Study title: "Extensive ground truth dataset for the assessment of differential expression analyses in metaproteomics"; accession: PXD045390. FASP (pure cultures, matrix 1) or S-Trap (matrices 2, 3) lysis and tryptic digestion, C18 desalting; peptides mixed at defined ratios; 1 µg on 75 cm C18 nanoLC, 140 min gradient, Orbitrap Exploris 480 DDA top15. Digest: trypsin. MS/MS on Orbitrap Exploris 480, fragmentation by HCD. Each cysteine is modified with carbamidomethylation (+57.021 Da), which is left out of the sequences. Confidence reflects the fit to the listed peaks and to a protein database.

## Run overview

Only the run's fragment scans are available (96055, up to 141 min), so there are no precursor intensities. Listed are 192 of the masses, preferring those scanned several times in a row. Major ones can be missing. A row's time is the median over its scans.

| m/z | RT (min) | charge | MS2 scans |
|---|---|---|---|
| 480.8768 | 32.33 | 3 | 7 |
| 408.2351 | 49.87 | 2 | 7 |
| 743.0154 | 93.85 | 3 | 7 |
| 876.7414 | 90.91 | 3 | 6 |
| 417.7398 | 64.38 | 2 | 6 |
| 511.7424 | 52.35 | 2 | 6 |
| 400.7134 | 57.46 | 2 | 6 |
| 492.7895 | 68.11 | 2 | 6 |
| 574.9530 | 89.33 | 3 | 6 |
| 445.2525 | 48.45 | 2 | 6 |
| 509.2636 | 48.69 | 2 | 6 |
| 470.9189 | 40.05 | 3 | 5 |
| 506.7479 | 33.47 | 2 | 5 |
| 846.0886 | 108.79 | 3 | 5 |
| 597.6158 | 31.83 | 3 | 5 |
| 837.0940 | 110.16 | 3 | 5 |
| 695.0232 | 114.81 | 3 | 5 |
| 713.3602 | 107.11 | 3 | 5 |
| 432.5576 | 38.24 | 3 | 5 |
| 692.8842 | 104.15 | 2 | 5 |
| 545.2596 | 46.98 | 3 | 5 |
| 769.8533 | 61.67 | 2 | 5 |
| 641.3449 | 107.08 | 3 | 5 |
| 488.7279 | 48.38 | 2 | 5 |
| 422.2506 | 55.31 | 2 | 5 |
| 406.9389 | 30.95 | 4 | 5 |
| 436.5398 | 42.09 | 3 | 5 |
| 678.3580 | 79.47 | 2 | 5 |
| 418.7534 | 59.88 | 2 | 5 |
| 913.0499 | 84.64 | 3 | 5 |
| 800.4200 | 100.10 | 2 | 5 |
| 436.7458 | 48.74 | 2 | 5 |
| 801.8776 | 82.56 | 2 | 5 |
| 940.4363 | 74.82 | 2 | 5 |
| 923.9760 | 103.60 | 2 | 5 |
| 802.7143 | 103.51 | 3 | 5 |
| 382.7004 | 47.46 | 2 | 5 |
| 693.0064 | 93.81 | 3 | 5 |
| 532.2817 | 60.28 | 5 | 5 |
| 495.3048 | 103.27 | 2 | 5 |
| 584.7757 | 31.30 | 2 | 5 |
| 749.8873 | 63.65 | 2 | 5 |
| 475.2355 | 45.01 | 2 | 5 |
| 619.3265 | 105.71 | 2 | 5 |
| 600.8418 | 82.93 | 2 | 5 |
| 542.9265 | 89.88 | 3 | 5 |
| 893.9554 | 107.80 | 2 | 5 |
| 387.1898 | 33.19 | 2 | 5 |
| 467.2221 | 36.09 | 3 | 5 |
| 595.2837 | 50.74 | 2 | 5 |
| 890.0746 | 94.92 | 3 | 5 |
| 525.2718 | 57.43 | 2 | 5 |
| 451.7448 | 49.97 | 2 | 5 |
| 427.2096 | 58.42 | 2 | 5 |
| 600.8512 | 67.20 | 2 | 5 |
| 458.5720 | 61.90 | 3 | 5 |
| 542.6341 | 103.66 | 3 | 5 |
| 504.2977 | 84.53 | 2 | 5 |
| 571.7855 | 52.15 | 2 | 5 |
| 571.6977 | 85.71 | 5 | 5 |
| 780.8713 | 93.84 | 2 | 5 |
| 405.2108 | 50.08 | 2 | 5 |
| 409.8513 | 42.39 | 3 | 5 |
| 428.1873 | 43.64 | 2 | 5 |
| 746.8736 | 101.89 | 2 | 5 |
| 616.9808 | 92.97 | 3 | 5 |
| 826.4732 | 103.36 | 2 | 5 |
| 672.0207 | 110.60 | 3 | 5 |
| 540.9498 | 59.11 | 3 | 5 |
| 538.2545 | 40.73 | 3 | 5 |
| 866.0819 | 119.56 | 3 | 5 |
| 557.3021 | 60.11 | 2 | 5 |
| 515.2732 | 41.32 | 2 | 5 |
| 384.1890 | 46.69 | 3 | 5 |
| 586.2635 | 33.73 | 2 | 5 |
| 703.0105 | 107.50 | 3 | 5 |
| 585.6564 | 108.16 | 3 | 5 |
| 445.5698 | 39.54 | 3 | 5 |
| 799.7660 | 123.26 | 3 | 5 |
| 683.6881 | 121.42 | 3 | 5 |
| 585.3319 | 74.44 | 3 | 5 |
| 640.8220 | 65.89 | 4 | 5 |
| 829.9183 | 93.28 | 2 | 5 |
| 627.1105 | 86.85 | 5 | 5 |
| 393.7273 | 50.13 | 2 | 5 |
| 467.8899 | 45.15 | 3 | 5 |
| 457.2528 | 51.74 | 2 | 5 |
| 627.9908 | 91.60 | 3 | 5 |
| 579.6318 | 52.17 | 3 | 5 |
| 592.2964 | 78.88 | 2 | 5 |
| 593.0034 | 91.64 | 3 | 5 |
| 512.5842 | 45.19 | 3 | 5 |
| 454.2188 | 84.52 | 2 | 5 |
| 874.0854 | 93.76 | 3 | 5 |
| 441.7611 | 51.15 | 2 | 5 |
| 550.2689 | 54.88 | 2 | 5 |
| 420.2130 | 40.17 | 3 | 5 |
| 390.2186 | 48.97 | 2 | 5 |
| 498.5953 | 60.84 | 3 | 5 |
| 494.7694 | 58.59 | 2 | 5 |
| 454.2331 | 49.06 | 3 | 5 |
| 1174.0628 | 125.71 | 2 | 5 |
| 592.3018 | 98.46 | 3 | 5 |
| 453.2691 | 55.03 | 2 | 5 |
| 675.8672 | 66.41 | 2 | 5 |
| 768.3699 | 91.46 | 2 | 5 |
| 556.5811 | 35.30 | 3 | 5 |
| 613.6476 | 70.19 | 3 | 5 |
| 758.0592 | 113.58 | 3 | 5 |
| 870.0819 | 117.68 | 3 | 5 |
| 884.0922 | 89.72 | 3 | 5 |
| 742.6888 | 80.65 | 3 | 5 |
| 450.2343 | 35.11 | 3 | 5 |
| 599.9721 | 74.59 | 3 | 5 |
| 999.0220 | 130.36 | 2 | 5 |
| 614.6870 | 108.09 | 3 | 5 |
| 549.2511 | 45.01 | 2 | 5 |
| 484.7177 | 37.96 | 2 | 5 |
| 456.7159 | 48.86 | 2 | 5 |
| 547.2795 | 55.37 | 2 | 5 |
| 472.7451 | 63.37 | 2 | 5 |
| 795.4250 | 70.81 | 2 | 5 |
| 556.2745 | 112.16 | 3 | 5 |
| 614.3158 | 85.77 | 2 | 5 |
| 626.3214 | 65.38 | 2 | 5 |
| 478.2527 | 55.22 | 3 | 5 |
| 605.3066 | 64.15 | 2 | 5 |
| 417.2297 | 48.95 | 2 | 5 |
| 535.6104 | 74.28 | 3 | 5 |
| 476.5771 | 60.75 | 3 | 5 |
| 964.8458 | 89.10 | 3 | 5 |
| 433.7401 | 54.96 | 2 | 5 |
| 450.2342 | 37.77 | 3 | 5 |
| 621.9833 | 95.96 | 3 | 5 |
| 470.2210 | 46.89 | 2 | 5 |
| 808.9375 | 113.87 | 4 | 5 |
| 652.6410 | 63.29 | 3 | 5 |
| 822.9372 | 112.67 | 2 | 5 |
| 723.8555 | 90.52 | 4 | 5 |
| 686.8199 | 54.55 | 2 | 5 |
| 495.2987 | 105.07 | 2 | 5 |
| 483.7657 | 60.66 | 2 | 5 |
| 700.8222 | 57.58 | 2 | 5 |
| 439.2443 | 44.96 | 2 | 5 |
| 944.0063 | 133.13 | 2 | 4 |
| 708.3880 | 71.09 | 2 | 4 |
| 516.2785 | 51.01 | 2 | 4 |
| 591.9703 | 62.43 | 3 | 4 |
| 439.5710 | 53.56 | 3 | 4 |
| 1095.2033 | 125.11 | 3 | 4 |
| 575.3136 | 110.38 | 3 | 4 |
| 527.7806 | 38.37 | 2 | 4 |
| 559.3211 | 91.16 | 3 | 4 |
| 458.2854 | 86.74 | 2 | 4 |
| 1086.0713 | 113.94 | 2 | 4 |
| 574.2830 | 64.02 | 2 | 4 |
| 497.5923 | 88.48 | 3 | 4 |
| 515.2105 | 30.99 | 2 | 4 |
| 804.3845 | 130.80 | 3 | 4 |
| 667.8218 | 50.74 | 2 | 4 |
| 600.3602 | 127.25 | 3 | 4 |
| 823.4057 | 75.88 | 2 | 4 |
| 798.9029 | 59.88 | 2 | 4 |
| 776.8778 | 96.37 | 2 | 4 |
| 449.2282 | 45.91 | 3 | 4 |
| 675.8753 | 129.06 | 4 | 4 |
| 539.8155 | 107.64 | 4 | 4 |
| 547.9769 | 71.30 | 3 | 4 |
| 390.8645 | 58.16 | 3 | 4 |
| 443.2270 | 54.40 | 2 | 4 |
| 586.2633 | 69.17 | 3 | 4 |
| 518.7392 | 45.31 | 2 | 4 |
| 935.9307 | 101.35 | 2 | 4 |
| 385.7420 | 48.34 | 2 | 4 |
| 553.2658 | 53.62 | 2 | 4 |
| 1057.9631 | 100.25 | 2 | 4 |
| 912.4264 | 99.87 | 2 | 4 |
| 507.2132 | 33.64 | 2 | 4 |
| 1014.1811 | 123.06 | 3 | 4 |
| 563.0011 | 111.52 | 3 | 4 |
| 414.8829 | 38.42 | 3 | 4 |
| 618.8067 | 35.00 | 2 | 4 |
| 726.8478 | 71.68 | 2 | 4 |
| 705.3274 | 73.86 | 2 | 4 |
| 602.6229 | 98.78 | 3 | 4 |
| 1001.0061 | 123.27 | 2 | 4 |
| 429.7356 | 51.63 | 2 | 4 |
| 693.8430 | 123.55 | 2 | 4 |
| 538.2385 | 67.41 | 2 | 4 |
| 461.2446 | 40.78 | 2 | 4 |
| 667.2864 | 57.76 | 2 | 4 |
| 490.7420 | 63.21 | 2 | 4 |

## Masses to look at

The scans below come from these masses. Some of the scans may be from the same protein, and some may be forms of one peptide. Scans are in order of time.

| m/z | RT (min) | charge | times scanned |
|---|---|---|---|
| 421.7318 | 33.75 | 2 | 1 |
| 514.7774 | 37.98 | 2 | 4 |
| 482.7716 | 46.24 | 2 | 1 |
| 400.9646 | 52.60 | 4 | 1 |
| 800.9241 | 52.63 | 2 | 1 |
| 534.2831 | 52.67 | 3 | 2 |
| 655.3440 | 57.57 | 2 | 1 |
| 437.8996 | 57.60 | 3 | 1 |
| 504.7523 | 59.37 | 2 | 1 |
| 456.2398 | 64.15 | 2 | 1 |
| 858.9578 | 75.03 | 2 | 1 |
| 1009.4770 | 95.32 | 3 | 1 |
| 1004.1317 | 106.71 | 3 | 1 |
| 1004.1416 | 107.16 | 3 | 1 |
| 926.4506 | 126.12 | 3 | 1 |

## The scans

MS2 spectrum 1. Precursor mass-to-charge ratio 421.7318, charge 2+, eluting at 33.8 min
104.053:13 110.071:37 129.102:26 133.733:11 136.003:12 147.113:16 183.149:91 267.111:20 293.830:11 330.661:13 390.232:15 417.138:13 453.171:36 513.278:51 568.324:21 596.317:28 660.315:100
Assignment: KIADHMK
Match confidence: 30%
Other candidates: anything else 70%
Labelled peaks:
mz,ion
104.053,Imm-M
110.071,Imm-H
129.102,y1-18
147.113,y1

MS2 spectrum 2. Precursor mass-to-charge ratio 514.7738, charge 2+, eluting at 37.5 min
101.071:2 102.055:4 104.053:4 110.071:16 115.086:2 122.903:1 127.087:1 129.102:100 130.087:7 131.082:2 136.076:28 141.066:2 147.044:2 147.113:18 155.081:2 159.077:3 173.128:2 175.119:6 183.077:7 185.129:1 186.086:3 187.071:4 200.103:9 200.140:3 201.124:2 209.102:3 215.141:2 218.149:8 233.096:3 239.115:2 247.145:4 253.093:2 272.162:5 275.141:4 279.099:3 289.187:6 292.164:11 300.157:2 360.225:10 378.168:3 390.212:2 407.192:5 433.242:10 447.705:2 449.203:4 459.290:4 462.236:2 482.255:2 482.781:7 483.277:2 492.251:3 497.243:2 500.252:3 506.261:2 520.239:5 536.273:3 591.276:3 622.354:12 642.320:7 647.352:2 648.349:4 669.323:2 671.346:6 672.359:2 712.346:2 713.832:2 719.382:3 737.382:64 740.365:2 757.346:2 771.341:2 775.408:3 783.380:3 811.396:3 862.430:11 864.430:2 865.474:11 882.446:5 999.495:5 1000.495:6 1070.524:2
Assignment: YKDYVAAAK
Match confidence: 99%
Labelled peaks:
mz,ion
129.102,y1-18
130.087,y1-17
136.076,Imm-Y
147.113,y1
200.140,y2-18
201.124,y2-17
218.149,y2
272.162,y3-17
275.141,b2-17
279.099,int. DY
289.187,y3
292.164,b2
360.225,y4
378.168,int. DYV
407.192,b3
433.242,y8^2+
449.203,int. DYVA
459.290,y5
506.261,prec-17^2+
622.354,y6
669.323,b5
737.382,y7
740.365,b6
811.396,b7
864.430,b8-18
865.474,y8
Probable co-eluting peptide: AQSAIAHSQSGINTR, charge 3, m/z 514.26; its peaks: y1 175.119, b2 200.103, y7 775.408, y8 862.430, y9 999.495, y10 1070.524

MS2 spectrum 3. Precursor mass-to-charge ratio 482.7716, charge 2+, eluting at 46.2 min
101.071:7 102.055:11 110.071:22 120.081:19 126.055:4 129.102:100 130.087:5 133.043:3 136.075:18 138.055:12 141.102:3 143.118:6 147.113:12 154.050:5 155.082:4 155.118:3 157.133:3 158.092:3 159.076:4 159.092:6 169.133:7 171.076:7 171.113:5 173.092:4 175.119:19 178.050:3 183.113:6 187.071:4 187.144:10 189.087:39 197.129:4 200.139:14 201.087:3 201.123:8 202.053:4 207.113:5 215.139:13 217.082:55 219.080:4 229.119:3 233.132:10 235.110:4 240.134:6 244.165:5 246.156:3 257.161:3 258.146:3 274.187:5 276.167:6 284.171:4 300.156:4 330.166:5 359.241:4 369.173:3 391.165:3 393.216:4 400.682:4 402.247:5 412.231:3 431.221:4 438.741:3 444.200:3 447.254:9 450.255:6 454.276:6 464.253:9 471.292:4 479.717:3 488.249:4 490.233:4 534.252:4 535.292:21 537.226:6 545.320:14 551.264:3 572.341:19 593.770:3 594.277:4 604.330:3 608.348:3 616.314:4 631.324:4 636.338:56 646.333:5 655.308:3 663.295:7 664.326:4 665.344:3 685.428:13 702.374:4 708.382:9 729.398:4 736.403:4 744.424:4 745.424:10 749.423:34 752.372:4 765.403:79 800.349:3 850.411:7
Assignment: AKGYWIAR
Match confidence: 99%
Labelled peaks:
mz,ion
136.075,Imm-Y
158.092,y1-17
159.092,Imm-W
175.119,y1
183.113,b2-17
200.139,b2
240.134,b3-17
246.156,y2
257.161,b3
359.241,y3
438.741,y7-17^2+
447.254,y7^2+
545.320,y4
708.382,y5
765.403,y6
Probable co-eluting peptide: SEITAAM(+15.99)VK, charge 2, m/z 483.25; its peaks: y1 147.113, b2 217.082, b3 330.166, y3 393.216, y4 464.253, y5 535.292, y6 636.338, y7 749.423

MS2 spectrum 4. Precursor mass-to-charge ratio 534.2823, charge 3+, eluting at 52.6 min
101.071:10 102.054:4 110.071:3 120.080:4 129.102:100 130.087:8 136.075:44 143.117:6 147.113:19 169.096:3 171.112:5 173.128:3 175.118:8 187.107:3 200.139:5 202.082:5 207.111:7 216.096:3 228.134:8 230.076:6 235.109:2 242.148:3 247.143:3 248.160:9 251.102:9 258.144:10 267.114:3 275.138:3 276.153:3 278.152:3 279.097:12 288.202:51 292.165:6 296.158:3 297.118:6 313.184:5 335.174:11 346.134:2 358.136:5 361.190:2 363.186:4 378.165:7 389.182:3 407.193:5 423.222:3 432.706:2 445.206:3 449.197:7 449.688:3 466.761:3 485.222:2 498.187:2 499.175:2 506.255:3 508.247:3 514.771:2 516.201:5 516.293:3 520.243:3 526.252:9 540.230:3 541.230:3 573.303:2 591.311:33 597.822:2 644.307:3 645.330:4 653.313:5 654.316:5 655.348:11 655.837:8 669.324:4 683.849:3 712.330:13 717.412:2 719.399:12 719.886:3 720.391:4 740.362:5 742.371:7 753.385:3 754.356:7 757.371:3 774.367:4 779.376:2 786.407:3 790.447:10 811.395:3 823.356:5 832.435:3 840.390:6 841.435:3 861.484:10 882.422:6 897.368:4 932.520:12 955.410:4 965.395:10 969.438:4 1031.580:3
Compared with scan 2, the neutral mass is about 572.29 Da heavier. Recurring here: that scan's b2, b3, b5, b6, b7 and y1. Shifted by that mass: scan 2's y2 to 790.447 (y7 here), y3 to 861.484 (y8 here), y4 to 932.520 (y9 here), y5 to 1031.580 (y10 here).
Assignment: YKDYVAAAKPAFEK
Match confidence: 99%
Labelled peaks:
mz,ion
102.054,Imm-E
120.080,Imm-F
129.102,y1-18
130.087,y1-17
136.075,Imm-Y
147.113,y1
242.148,int. VAA
258.144,y2-18
275.138,b2-17
276.153,y2
292.165,b2
296.158,y5^2+
313.184,int. VAAA
378.165,int. DYV
389.182,b3-18
407.193,b3
423.222,y3
445.206,int. PAFE
466.761,y9^2+
506.255,int. KDYV
516.293,y10^2+
573.303,y5-18
591.311,y5
597.822,y11^2+
655.348,y12^2+
669.324,b5
719.399,y6
740.362,b6
790.447,y7
811.395,b7
861.484,y8
882.422,b8
932.520,y9
1031.580,y10
Probable co-eluting peptide: NDQWYDTK, charge 2, m/z 535.23; its peaks: b2 230.076, y2 248.160, b3 358.136, y3 363.186, y4 526.252, y5 712.330, y6 840.390, y7 955.410

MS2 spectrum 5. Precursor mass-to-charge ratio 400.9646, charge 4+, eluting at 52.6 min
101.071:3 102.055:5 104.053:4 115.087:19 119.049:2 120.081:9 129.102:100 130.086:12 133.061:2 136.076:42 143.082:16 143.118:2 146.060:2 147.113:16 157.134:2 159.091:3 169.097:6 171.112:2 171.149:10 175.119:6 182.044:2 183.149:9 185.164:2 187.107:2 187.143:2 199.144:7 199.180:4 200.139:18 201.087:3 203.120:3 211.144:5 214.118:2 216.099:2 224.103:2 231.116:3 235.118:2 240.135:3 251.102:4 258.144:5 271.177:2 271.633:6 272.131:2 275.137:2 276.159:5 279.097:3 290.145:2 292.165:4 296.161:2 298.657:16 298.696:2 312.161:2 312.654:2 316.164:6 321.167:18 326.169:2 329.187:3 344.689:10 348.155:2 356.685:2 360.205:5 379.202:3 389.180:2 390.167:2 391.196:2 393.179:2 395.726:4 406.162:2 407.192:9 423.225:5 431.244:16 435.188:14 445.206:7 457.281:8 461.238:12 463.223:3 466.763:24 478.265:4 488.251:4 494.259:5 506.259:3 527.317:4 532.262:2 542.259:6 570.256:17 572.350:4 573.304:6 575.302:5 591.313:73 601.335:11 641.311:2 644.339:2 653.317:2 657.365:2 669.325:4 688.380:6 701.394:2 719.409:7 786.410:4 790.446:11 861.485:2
Same neutral mass as scan 4, in a different charge state and at about the same time. The peaks in common include scan 4's y1, y3, y5, y5^2+, y6, y7, y8 and y9^2+.
Assignment: YKDYVAAAKPAFEK
Match confidence: 99%
Labelled peaks:
mz,ion
102.055,Imm-E
120.081,Imm-F
129.102,y1-18
130.086,y1-17
136.076,Imm-Y
147.113,y1
214.118,int. AAA
258.144,y2-18
271.177,int. AAK
275.137,b2-17
292.165,b2
296.161,y5^2+
316.164,int. PAF
348.155,int. AFE
360.205,y6^2+
389.180,b3-18
390.167,b3-17
395.726,y7^2+
407.192,b3
423.225,y3
431.244,y8^2+
445.206,int. PAFE
466.763,y9^2+
494.259,y4
506.259,int. KDYV
542.259,a4
570.256,b4
573.304,y5-18
591.313,y5
669.325,b5
701.394,y6-18
719.409,y6
790.446,y7
861.485,y8

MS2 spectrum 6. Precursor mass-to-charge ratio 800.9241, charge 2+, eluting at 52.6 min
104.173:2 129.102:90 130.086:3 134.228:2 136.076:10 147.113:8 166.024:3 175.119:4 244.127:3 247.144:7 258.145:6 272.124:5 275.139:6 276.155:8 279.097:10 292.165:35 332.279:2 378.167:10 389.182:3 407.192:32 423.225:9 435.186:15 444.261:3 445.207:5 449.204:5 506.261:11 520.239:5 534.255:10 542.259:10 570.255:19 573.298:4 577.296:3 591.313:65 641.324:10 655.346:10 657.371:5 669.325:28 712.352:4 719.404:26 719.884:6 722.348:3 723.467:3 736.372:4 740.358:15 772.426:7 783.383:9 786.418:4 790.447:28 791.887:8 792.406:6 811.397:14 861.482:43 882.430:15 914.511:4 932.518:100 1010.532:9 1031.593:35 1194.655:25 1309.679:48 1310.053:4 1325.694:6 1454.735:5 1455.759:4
The same neutral mass as scan 5, in a different charge state and at about the same time. The peaks in common include scan 5's b4, b5, y1, y3, y5, y6, y7 and y8.
Assignment: YKDYVAAAKPAFEK
Match confidence: 99%
Labelled peaks:
mz,ion
129.102,y1-18
130.086,y1-17
136.076,Imm-Y
147.113,y1
258.145,y2-18
275.139,b2-17
276.155,y2
279.097,int. DY
292.165,b2
378.167,int. DYV
389.182,b3-18
407.192,b3
423.225,y3
444.261,int. KPAF
445.207,int. PAFE
449.204,int. DYVA
506.261,int. KDYV
542.259,a4
570.255,b4
573.298,y5-18
591.313,y5
655.346,y12^2+
669.325,b5
719.404,y6
722.348,b6-18
740.358,b6
772.426,y7-18
790.447,y7
792.406,prec-17^2+
811.397,b7
861.482,y8
882.430,b8
914.511,y9-18
932.518,y9
1010.532,b9
1031.593,y10
1194.655,y11
1309.679,y12
1325.694,b12
1454.735,b13

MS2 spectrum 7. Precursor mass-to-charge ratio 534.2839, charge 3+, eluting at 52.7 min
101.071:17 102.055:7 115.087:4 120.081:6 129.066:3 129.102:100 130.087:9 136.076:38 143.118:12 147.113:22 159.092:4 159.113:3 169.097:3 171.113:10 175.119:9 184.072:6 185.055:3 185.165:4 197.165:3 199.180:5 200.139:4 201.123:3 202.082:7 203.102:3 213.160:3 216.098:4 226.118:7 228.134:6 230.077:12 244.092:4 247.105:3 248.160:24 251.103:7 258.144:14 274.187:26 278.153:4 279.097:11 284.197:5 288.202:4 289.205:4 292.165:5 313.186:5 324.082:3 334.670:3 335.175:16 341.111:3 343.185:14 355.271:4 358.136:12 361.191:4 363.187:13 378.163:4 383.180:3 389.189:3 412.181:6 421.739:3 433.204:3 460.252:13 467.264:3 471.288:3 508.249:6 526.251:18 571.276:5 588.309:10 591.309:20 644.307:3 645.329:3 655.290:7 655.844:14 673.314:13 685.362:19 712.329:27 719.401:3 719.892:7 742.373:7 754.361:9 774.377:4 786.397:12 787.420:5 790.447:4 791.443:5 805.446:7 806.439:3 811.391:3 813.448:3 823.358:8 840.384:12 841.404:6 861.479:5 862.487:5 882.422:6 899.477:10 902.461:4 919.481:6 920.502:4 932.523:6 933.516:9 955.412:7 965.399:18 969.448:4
The same neutral mass as scan 5, at another charge and at about the same time. The peaks in common include that scan's b2, y1, y5, y6, y7 and y8.
Assignment: YKDYVAAAKPAFEK
Match confidence: 99%
Labelled peaks:
mz,ion
102.055,Imm-E
120.081,Imm-F
129.102,y1-18
130.087,y1-17
136.076,Imm-Y
147.113,y1
258.144,y2-18
292.165,b2
389.189,b3-18
433.204,b8-17^2+
591.309,y5
719.401,y6
790.447,y7
811.391,b7
861.479,y8
862.487,y8 13C
882.422,b8
932.523,y9
Probable co-eluting peptide: NDQWYDTK, charge 2, m/z 535.23; its peaks: b2 230.077, y2 248.160, b3 358.136, y3 363.187, y4 526.251, y5 712.329, y6 840.384, y7 955.412

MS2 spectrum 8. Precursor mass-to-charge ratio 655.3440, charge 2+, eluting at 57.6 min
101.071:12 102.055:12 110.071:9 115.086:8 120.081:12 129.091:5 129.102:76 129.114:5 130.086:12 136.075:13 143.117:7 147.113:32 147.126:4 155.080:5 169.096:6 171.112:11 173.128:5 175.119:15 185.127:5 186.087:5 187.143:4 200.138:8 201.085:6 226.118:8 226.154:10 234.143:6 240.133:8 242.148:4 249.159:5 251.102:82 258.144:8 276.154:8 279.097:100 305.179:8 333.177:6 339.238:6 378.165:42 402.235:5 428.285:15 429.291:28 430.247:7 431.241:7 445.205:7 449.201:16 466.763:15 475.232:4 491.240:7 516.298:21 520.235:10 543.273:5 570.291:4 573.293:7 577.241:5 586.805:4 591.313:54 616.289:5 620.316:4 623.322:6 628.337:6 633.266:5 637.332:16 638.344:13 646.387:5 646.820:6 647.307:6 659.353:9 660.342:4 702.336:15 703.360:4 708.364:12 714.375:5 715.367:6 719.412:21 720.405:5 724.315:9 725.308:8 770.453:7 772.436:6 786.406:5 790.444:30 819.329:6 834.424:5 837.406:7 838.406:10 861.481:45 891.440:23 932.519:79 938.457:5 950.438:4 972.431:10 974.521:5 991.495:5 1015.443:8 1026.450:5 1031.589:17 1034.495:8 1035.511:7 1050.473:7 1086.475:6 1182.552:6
Relative to scan 4, this peptide measures about 291.15 Da lighter. The peaks in common include scan 4's y5, y6, y7, y8, y9, y9^2+, y10 and y10^2+. Shifted by that mass: scan 4's b5 to 378.165 (b3 here), b6 to 449.201 (b4 here), b7 to 520.235 (b5 here).
Assignment: DYVAAAKPAFEK
Match confidence: 99%
Labelled peaks:
mz,ion
102.055,Imm-E
120.081,Imm-F
129.102,y1-18
130.086,y1-17
136.075,Imm-Y
143.117,int. VA-28
147.113,y1
169.096,int. PA
171.112,int. VA
200.138,int. AK
226.154,int. KP
242.148,int. VAA
251.102,a2
258.144,y2-18
276.154,y2
279.097,b2
378.165,b3
431.241,y8^2+
445.205,int. PAFE
449.201,b4
466.763,y9^2+
516.298,y10^2+
520.235,b5
591.313,y5
719.412,y6
772.436,y7-18
790.444,y7
861.481,y8
932.519,y9
1031.589,y10

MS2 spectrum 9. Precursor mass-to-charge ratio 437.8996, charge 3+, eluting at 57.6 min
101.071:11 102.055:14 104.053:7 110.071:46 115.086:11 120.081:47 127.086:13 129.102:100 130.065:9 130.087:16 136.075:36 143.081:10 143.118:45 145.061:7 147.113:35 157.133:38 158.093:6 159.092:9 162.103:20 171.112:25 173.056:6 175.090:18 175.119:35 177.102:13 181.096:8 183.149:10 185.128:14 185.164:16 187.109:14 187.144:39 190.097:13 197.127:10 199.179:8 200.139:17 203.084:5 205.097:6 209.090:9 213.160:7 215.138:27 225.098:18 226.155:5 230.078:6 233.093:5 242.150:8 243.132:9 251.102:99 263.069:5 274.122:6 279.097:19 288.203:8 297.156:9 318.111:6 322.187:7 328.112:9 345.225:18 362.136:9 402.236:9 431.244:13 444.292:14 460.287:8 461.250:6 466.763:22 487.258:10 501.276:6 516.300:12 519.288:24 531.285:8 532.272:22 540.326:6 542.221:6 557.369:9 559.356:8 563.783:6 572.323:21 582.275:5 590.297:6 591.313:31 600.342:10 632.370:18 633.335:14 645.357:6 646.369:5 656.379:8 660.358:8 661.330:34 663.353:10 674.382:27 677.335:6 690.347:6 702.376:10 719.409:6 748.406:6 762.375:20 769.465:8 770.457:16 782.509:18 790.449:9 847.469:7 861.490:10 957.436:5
Assignment: DYVAAAKPAFEK isolated at M+2
Match confidence: 95%
Labelled peaks:
mz,ion
102.055,Imm-E
120.081,Imm-F
129.102,y1-18
130.087,y1-17
136.075,Imm-Y
147.113,y1
242.150,int. VAA
251.102,a2
279.097,b2
431.244,y8^2+
466.763,y9^2+
516.300,y10^2+
591.313,y5
702.376,y6-17
719.409,y6
790.449,y7
861.490,y8

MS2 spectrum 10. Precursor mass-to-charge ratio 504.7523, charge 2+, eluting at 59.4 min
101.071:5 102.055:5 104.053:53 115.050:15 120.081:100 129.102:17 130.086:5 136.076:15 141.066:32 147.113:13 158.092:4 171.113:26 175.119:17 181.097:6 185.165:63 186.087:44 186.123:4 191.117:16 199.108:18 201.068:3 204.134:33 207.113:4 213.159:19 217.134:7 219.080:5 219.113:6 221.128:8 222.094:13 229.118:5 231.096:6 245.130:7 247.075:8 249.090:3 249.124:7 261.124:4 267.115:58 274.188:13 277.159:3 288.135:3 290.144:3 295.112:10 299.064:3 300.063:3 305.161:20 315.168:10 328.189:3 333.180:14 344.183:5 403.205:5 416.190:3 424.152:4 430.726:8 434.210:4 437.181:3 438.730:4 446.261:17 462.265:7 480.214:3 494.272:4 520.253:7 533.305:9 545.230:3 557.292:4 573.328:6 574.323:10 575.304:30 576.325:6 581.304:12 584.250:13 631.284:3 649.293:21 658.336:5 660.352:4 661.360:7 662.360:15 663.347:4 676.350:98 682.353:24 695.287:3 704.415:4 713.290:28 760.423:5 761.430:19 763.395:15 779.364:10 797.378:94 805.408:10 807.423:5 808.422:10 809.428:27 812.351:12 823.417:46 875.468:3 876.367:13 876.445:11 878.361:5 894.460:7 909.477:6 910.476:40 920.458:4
Assignment: GGAFTELEGK
Match confidence: 99%
Labelled peaks:
mz,ion
102.055,Imm-E
115.050,b2
120.081,Imm-F
129.102,y1-18
130.086,y1-17
147.113,y1
158.092,a3
186.087,b3
186.123,y2-18
204.134,y2
315.168,y3-18
333.180,y3
344.183,int. TEL
403.205,y7-18^2+
416.190,b5-18
438.730,y8-18^2+
446.261,y4
545.230,b6-18
557.292,y5-18
575.304,y5
658.336,y6-18
676.350,y6
805.408,y7-18
823.417,y7
876.445,y8-18
894.460,y8
Probable co-eluting peptide: MYEFM(+15.99)DR, charge 2, m/z 504.20; its peaks: y1 175.119, y2 290.144, b2 295.112, b3 424.152, y3 437.181, y4 584.250, y5 713.290

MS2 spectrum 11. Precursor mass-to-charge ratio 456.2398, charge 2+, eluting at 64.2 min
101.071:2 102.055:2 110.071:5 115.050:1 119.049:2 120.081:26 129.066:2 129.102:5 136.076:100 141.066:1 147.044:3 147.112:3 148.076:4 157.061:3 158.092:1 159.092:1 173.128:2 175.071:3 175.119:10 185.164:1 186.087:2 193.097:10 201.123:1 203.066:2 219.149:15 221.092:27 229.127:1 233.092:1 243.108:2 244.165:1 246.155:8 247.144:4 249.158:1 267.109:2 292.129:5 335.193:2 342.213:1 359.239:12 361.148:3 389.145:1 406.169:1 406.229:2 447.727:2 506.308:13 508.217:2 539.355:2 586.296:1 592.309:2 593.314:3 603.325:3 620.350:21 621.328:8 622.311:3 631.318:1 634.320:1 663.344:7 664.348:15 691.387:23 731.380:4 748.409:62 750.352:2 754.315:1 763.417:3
Assignment: YGANFLAR
Match confidence: 99%
Labelled peaks:
mz,ion
101.071,int. GA-28
120.081,Imm-F
129.066,int. GA
136.076,Imm-Y
158.092,y1-17
175.119,y1
186.087,int. AN
193.097,a2
221.092,b2
229.127,y2-17
243.108,int. GAN
246.155,y2
292.129,b3
342.213,y3-17
359.239,y3
389.145,b4-17
406.169,b4
447.727,prec-17^2+
506.308,y4
603.325,y5-17
620.350,y5
691.387,y6
731.380,y7-17
748.409,y7
Probable co-eluting peptide: FVAWATSK, charge 2, m/z 455.25; its peaks: y1 147.112, b2 247.144, y3 335.193, y4 406.229, y5 592.309, y6 663.344

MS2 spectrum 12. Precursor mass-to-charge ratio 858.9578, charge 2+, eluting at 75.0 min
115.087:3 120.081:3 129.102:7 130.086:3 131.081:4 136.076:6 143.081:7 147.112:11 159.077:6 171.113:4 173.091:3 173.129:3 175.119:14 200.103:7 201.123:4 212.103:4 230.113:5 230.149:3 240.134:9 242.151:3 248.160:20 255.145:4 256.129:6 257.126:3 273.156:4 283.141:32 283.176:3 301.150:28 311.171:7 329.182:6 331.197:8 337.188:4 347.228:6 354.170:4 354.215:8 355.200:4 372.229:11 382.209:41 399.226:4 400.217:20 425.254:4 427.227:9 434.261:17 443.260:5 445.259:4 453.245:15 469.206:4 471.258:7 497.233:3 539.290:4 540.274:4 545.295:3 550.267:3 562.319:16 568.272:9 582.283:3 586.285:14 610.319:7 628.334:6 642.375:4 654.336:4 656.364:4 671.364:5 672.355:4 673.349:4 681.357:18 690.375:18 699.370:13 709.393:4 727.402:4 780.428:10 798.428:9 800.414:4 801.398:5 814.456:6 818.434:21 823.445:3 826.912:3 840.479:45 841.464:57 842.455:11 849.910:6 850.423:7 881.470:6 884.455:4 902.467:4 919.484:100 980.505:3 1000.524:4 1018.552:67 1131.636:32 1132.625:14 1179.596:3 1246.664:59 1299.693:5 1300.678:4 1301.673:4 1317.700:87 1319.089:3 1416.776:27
Assignment: AAGTVADLVTQQQSVTK
Match confidence: 99%
Labelled peaks:
mz,ion
115.087,a2
129.102,y1-18
130.086,y1-17
131.081,int. GT-28
143.081,b2
147.112,y1
159.077,int. GT
171.113,int. VA
173.129,int. TV-28
200.103,b3
201.123,int. TV
212.103,int. TQ-18
230.113,int. TQ
230.149,y2-18
248.160,y2
257.126,int. QQ
273.156,a4
283.141,b4-18
301.150,b4
311.171,int. VTQ-18
329.182,int. VTQ
347.228,y3
382.209,b5-18
399.226,int. VADL
400.217,b5
434.261,y4
443.260,a6
453.245,b6-18
471.258,b6
545.295,y5-17
562.319,y5
568.272,b7-18
586.285,b7
673.349,y6-17
681.357,b8-18
690.375,y6
699.370,b8
780.428,b9-18
798.428,b9
818.434,y7
823.445,y16^2+
881.470,b10-18
919.484,y8
1018.552,y9
1131.636,y10
1246.664,y11
1299.693,y12-18
1300.678,y12-17
1301.673,y12-17 13C
1317.700,y12
1416.776,y13

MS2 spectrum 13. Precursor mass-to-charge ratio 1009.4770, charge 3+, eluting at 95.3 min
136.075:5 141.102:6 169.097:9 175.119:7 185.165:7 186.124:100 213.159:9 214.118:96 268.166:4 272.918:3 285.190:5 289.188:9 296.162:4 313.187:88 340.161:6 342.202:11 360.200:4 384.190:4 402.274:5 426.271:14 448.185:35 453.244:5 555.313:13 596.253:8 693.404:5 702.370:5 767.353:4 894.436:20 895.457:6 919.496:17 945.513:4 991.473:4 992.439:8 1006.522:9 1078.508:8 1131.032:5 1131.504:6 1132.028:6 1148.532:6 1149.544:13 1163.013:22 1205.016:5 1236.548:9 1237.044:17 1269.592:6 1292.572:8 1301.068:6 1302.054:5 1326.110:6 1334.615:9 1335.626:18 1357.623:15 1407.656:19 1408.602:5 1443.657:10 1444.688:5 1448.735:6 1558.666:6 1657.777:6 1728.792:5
Assignment: NVVIEFPSM(+15.99)QHAVDCYNSPEYQIAAK
Match confidence: 99%
Labelled peaks:
mz,ion
136.075,Imm-Y
185.165,int. VI-28
186.124,a2
213.159,int. VI
214.118,b2
285.190,a3
289.188,y3
296.162,b3-17
313.187,b3
342.202,int. VIE
402.274,y4
426.271,b4
555.313,b5
693.404,y6
702.370,b6
919.496,y8
1006.522,y9
1163.013,y20^2+
1236.548,y21^2+
1237.044,y21^2+ 13C
1292.572,y22-17^2+
1301.068,y22^2+
1357.623,y23^2+
1443.657,y12
1558.666,y13
1657.777,y14
1728.792,y15

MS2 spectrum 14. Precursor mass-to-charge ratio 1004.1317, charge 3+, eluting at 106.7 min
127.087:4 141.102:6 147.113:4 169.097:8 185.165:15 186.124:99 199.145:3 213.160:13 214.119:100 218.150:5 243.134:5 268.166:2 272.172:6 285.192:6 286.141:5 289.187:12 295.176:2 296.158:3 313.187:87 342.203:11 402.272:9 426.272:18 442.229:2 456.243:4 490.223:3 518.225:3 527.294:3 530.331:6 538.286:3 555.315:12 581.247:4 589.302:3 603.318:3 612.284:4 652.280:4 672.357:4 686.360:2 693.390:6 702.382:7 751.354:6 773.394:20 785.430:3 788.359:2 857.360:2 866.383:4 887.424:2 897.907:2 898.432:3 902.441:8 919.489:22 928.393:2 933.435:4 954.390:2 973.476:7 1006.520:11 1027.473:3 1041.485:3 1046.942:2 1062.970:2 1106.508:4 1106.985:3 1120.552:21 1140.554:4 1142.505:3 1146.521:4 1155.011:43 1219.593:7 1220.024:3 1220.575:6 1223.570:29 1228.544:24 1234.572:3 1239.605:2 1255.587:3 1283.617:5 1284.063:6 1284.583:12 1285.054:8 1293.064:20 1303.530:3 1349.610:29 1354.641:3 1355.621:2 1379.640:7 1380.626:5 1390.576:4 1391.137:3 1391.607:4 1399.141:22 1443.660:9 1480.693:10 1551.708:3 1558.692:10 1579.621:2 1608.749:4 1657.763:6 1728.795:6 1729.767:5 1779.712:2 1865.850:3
Against scan 13, the neutral mass is about 16.04 Da lighter. The peaks in common include that scan's y4, y6, y8, y9, y12, y13, y14 and y15. Moved by the same mass, divided by the ion's charge: scan 13's y20^2+ to 1155.011, y21^2+ to 1228.544, y22^2+ to 1293.064, y23^2+ to 1349.610.
Assignment: NVVIEFPSMQHAVDCYNSPEYQIAAK
Match confidence: 90%
Labelled peaks:
mz,ion
147.113,y1
185.165,int. VI-28
186.124,a2
199.145,int. VV
213.160,int. VI
214.119,b2
218.150,y2
243.134,int. IE
285.192,a3
286.141,int. AVD
289.187,y3
295.176,b3-18
296.158,b3-17
313.187,b3
342.203,int. VIE
402.272,y4
426.272,b4
518.225,int. PEYQ
530.331,y5
538.286,b5-17
555.315,b5
581.247,int. PSMQH
693.390,y6
702.382,b6
919.489,y8
933.435,y16^2+
1006.520,y9
1062.970,y18^2+
1106.508,y19^2+
1120.552,y10
1146.521,y20-17^2+
1155.011,y20^2+
1220.024,y21-17^2+
1228.544,y21^2+
1283.617,y11
1284.063,y22-18^2+
1284.583,y22-17^2+
1293.064,y22^2+
1349.610,y23^2+
1399.141,y24^2+
1443.660,y12
1558.692,y13
1657.763,y14
1728.795,y15
1865.850,y16

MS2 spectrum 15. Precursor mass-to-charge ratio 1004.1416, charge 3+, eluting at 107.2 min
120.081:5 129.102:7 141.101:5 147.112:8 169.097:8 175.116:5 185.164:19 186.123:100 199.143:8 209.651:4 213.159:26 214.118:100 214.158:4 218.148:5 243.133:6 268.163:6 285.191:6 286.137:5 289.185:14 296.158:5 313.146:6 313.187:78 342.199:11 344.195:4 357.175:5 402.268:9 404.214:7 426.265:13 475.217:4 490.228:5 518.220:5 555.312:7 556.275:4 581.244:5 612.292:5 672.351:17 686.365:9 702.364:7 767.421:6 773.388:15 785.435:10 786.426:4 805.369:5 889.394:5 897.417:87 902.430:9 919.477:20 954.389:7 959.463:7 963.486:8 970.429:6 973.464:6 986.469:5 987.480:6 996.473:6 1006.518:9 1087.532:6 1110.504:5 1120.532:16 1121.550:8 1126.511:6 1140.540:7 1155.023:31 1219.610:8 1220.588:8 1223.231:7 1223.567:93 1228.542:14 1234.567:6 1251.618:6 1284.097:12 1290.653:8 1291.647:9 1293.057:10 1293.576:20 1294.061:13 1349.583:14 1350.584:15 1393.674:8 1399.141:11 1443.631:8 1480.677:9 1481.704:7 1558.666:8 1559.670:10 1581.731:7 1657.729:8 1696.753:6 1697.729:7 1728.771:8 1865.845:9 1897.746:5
Same precursor as scan 14 and at about the same time. Shared peaks include scan 14's y14, y15, y16, y20^2+, y21^2+, y22^2+, y23^2+ and y24^2+.
Assignment: NVVIEFPSMQHAVDCYNSPEYQIAAK
Match confidence: 99%
Labelled peaks:
mz,ion
120.081,Imm-F
129.102,y1-18
147.112,y1
185.164,int. VI-28
186.123,a2
199.143,int. VV
213.159,int. VI
214.118,b2
218.148,y2
243.133,int. IE
285.191,a3
286.137,int. AVD
289.185,y3
296.158,b3-17
313.187,b3
342.199,int. VIE
402.268,y4
426.265,b4
518.220,int. PEYQ
555.312,b5
581.244,int. PSMQH
702.364,b6
919.477,y8
1006.518,y9
1155.023,y20^2+
1228.542,y21^2+
1293.057,y22^2+
1349.583,y23^2+
1399.141,y24^2+
1443.631,y12
1558.666,y13
1559.670,y13 13C
1657.729,y14
1728.771,y15
1865.845,y16

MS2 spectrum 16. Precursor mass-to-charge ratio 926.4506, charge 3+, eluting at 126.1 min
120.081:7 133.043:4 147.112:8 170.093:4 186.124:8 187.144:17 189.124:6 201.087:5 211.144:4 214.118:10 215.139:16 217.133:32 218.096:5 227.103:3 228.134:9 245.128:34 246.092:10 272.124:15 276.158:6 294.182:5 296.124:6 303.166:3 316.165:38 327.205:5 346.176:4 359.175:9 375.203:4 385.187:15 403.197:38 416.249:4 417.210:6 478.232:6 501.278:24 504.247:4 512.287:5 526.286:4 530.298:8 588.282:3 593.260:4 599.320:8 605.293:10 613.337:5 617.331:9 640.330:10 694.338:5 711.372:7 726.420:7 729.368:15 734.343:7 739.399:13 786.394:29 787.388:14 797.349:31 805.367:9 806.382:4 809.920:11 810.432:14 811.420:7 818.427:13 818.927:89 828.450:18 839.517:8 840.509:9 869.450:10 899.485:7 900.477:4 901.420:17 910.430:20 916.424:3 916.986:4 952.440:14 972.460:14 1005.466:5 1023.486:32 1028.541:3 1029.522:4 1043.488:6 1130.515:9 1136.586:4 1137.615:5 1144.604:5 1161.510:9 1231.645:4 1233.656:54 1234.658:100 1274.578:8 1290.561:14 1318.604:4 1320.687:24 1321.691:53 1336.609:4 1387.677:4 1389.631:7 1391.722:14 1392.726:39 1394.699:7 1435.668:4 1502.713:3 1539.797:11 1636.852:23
Assignment: not identified

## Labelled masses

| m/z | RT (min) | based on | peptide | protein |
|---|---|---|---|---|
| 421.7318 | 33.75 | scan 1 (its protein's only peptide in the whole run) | KIADHMK (only a guess) | DUF5131 family protein (A0AAW4ZBM2), if the peptide is right (rests on one peptide) |
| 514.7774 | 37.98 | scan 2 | YKDYVAAAK | DUF1330 domain-containing protein (Q1MMI2) |
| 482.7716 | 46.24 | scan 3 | AKGYWIAR | DUF1330 domain-containing protein (Q1MMI2) |
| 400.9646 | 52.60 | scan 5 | YKDYVAAAKPAFEK | DUF1330 domain-containing protein (Q1MMI2) |
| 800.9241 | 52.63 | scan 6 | YKDYVAAAKPAFEK | DUF1330 domain-containing protein (Q1MMI2) |
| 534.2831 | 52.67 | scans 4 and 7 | YKDYVAAAKPAFEK | DUF1330 domain-containing protein (Q1MMI2) |
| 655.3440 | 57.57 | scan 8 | DYVAAAKPAFEK | DUF1330 domain-containing protein (Q1MMI2) |
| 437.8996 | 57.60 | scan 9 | DYVAAAKPAFEK isolated at M+2 | DUF1330 domain-containing protein (Q1MMI2) |
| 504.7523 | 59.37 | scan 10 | GGAFTELEGK | DUF1330 domain-containing protein (Q1MMI2) |
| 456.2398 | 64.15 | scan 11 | YGANFLAR | DUF1330 domain-containing protein (Q1MMI2) |
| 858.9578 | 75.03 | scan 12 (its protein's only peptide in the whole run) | AAGTVADLVTQQQSVTK | Transmembrane protein (Q1MMV5) (rests on one peptide) |
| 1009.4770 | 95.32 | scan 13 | NVVIEFPSM(+15.99)QHAVDCYNSPEYQIAAK | DUF1330 domain-containing protein (Q1MMI2) |
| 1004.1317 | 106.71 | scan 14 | NVVIEFPSMQHAVDCYNSPEYQIAAK | DUF1330 domain-containing protein (Q1MMI2) |
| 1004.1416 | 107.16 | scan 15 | NVVIEFPSMQHAVDCYNSPEYQIAAK | DUF1330 domain-containing protein (Q1MMI2) |
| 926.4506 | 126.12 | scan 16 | unknown | - |

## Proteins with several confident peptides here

- Scans 2, 3, 4, 5, 6, 7, 8, 9, 10, 11, 13, 14 and 15: 7 peptides of DUF1330 domain-containing protein (RL0330, Q1MMI2, Rhizobium johnstonii). These scans cover residues 2-9, 18-49 and 54-79 of its 95 residues.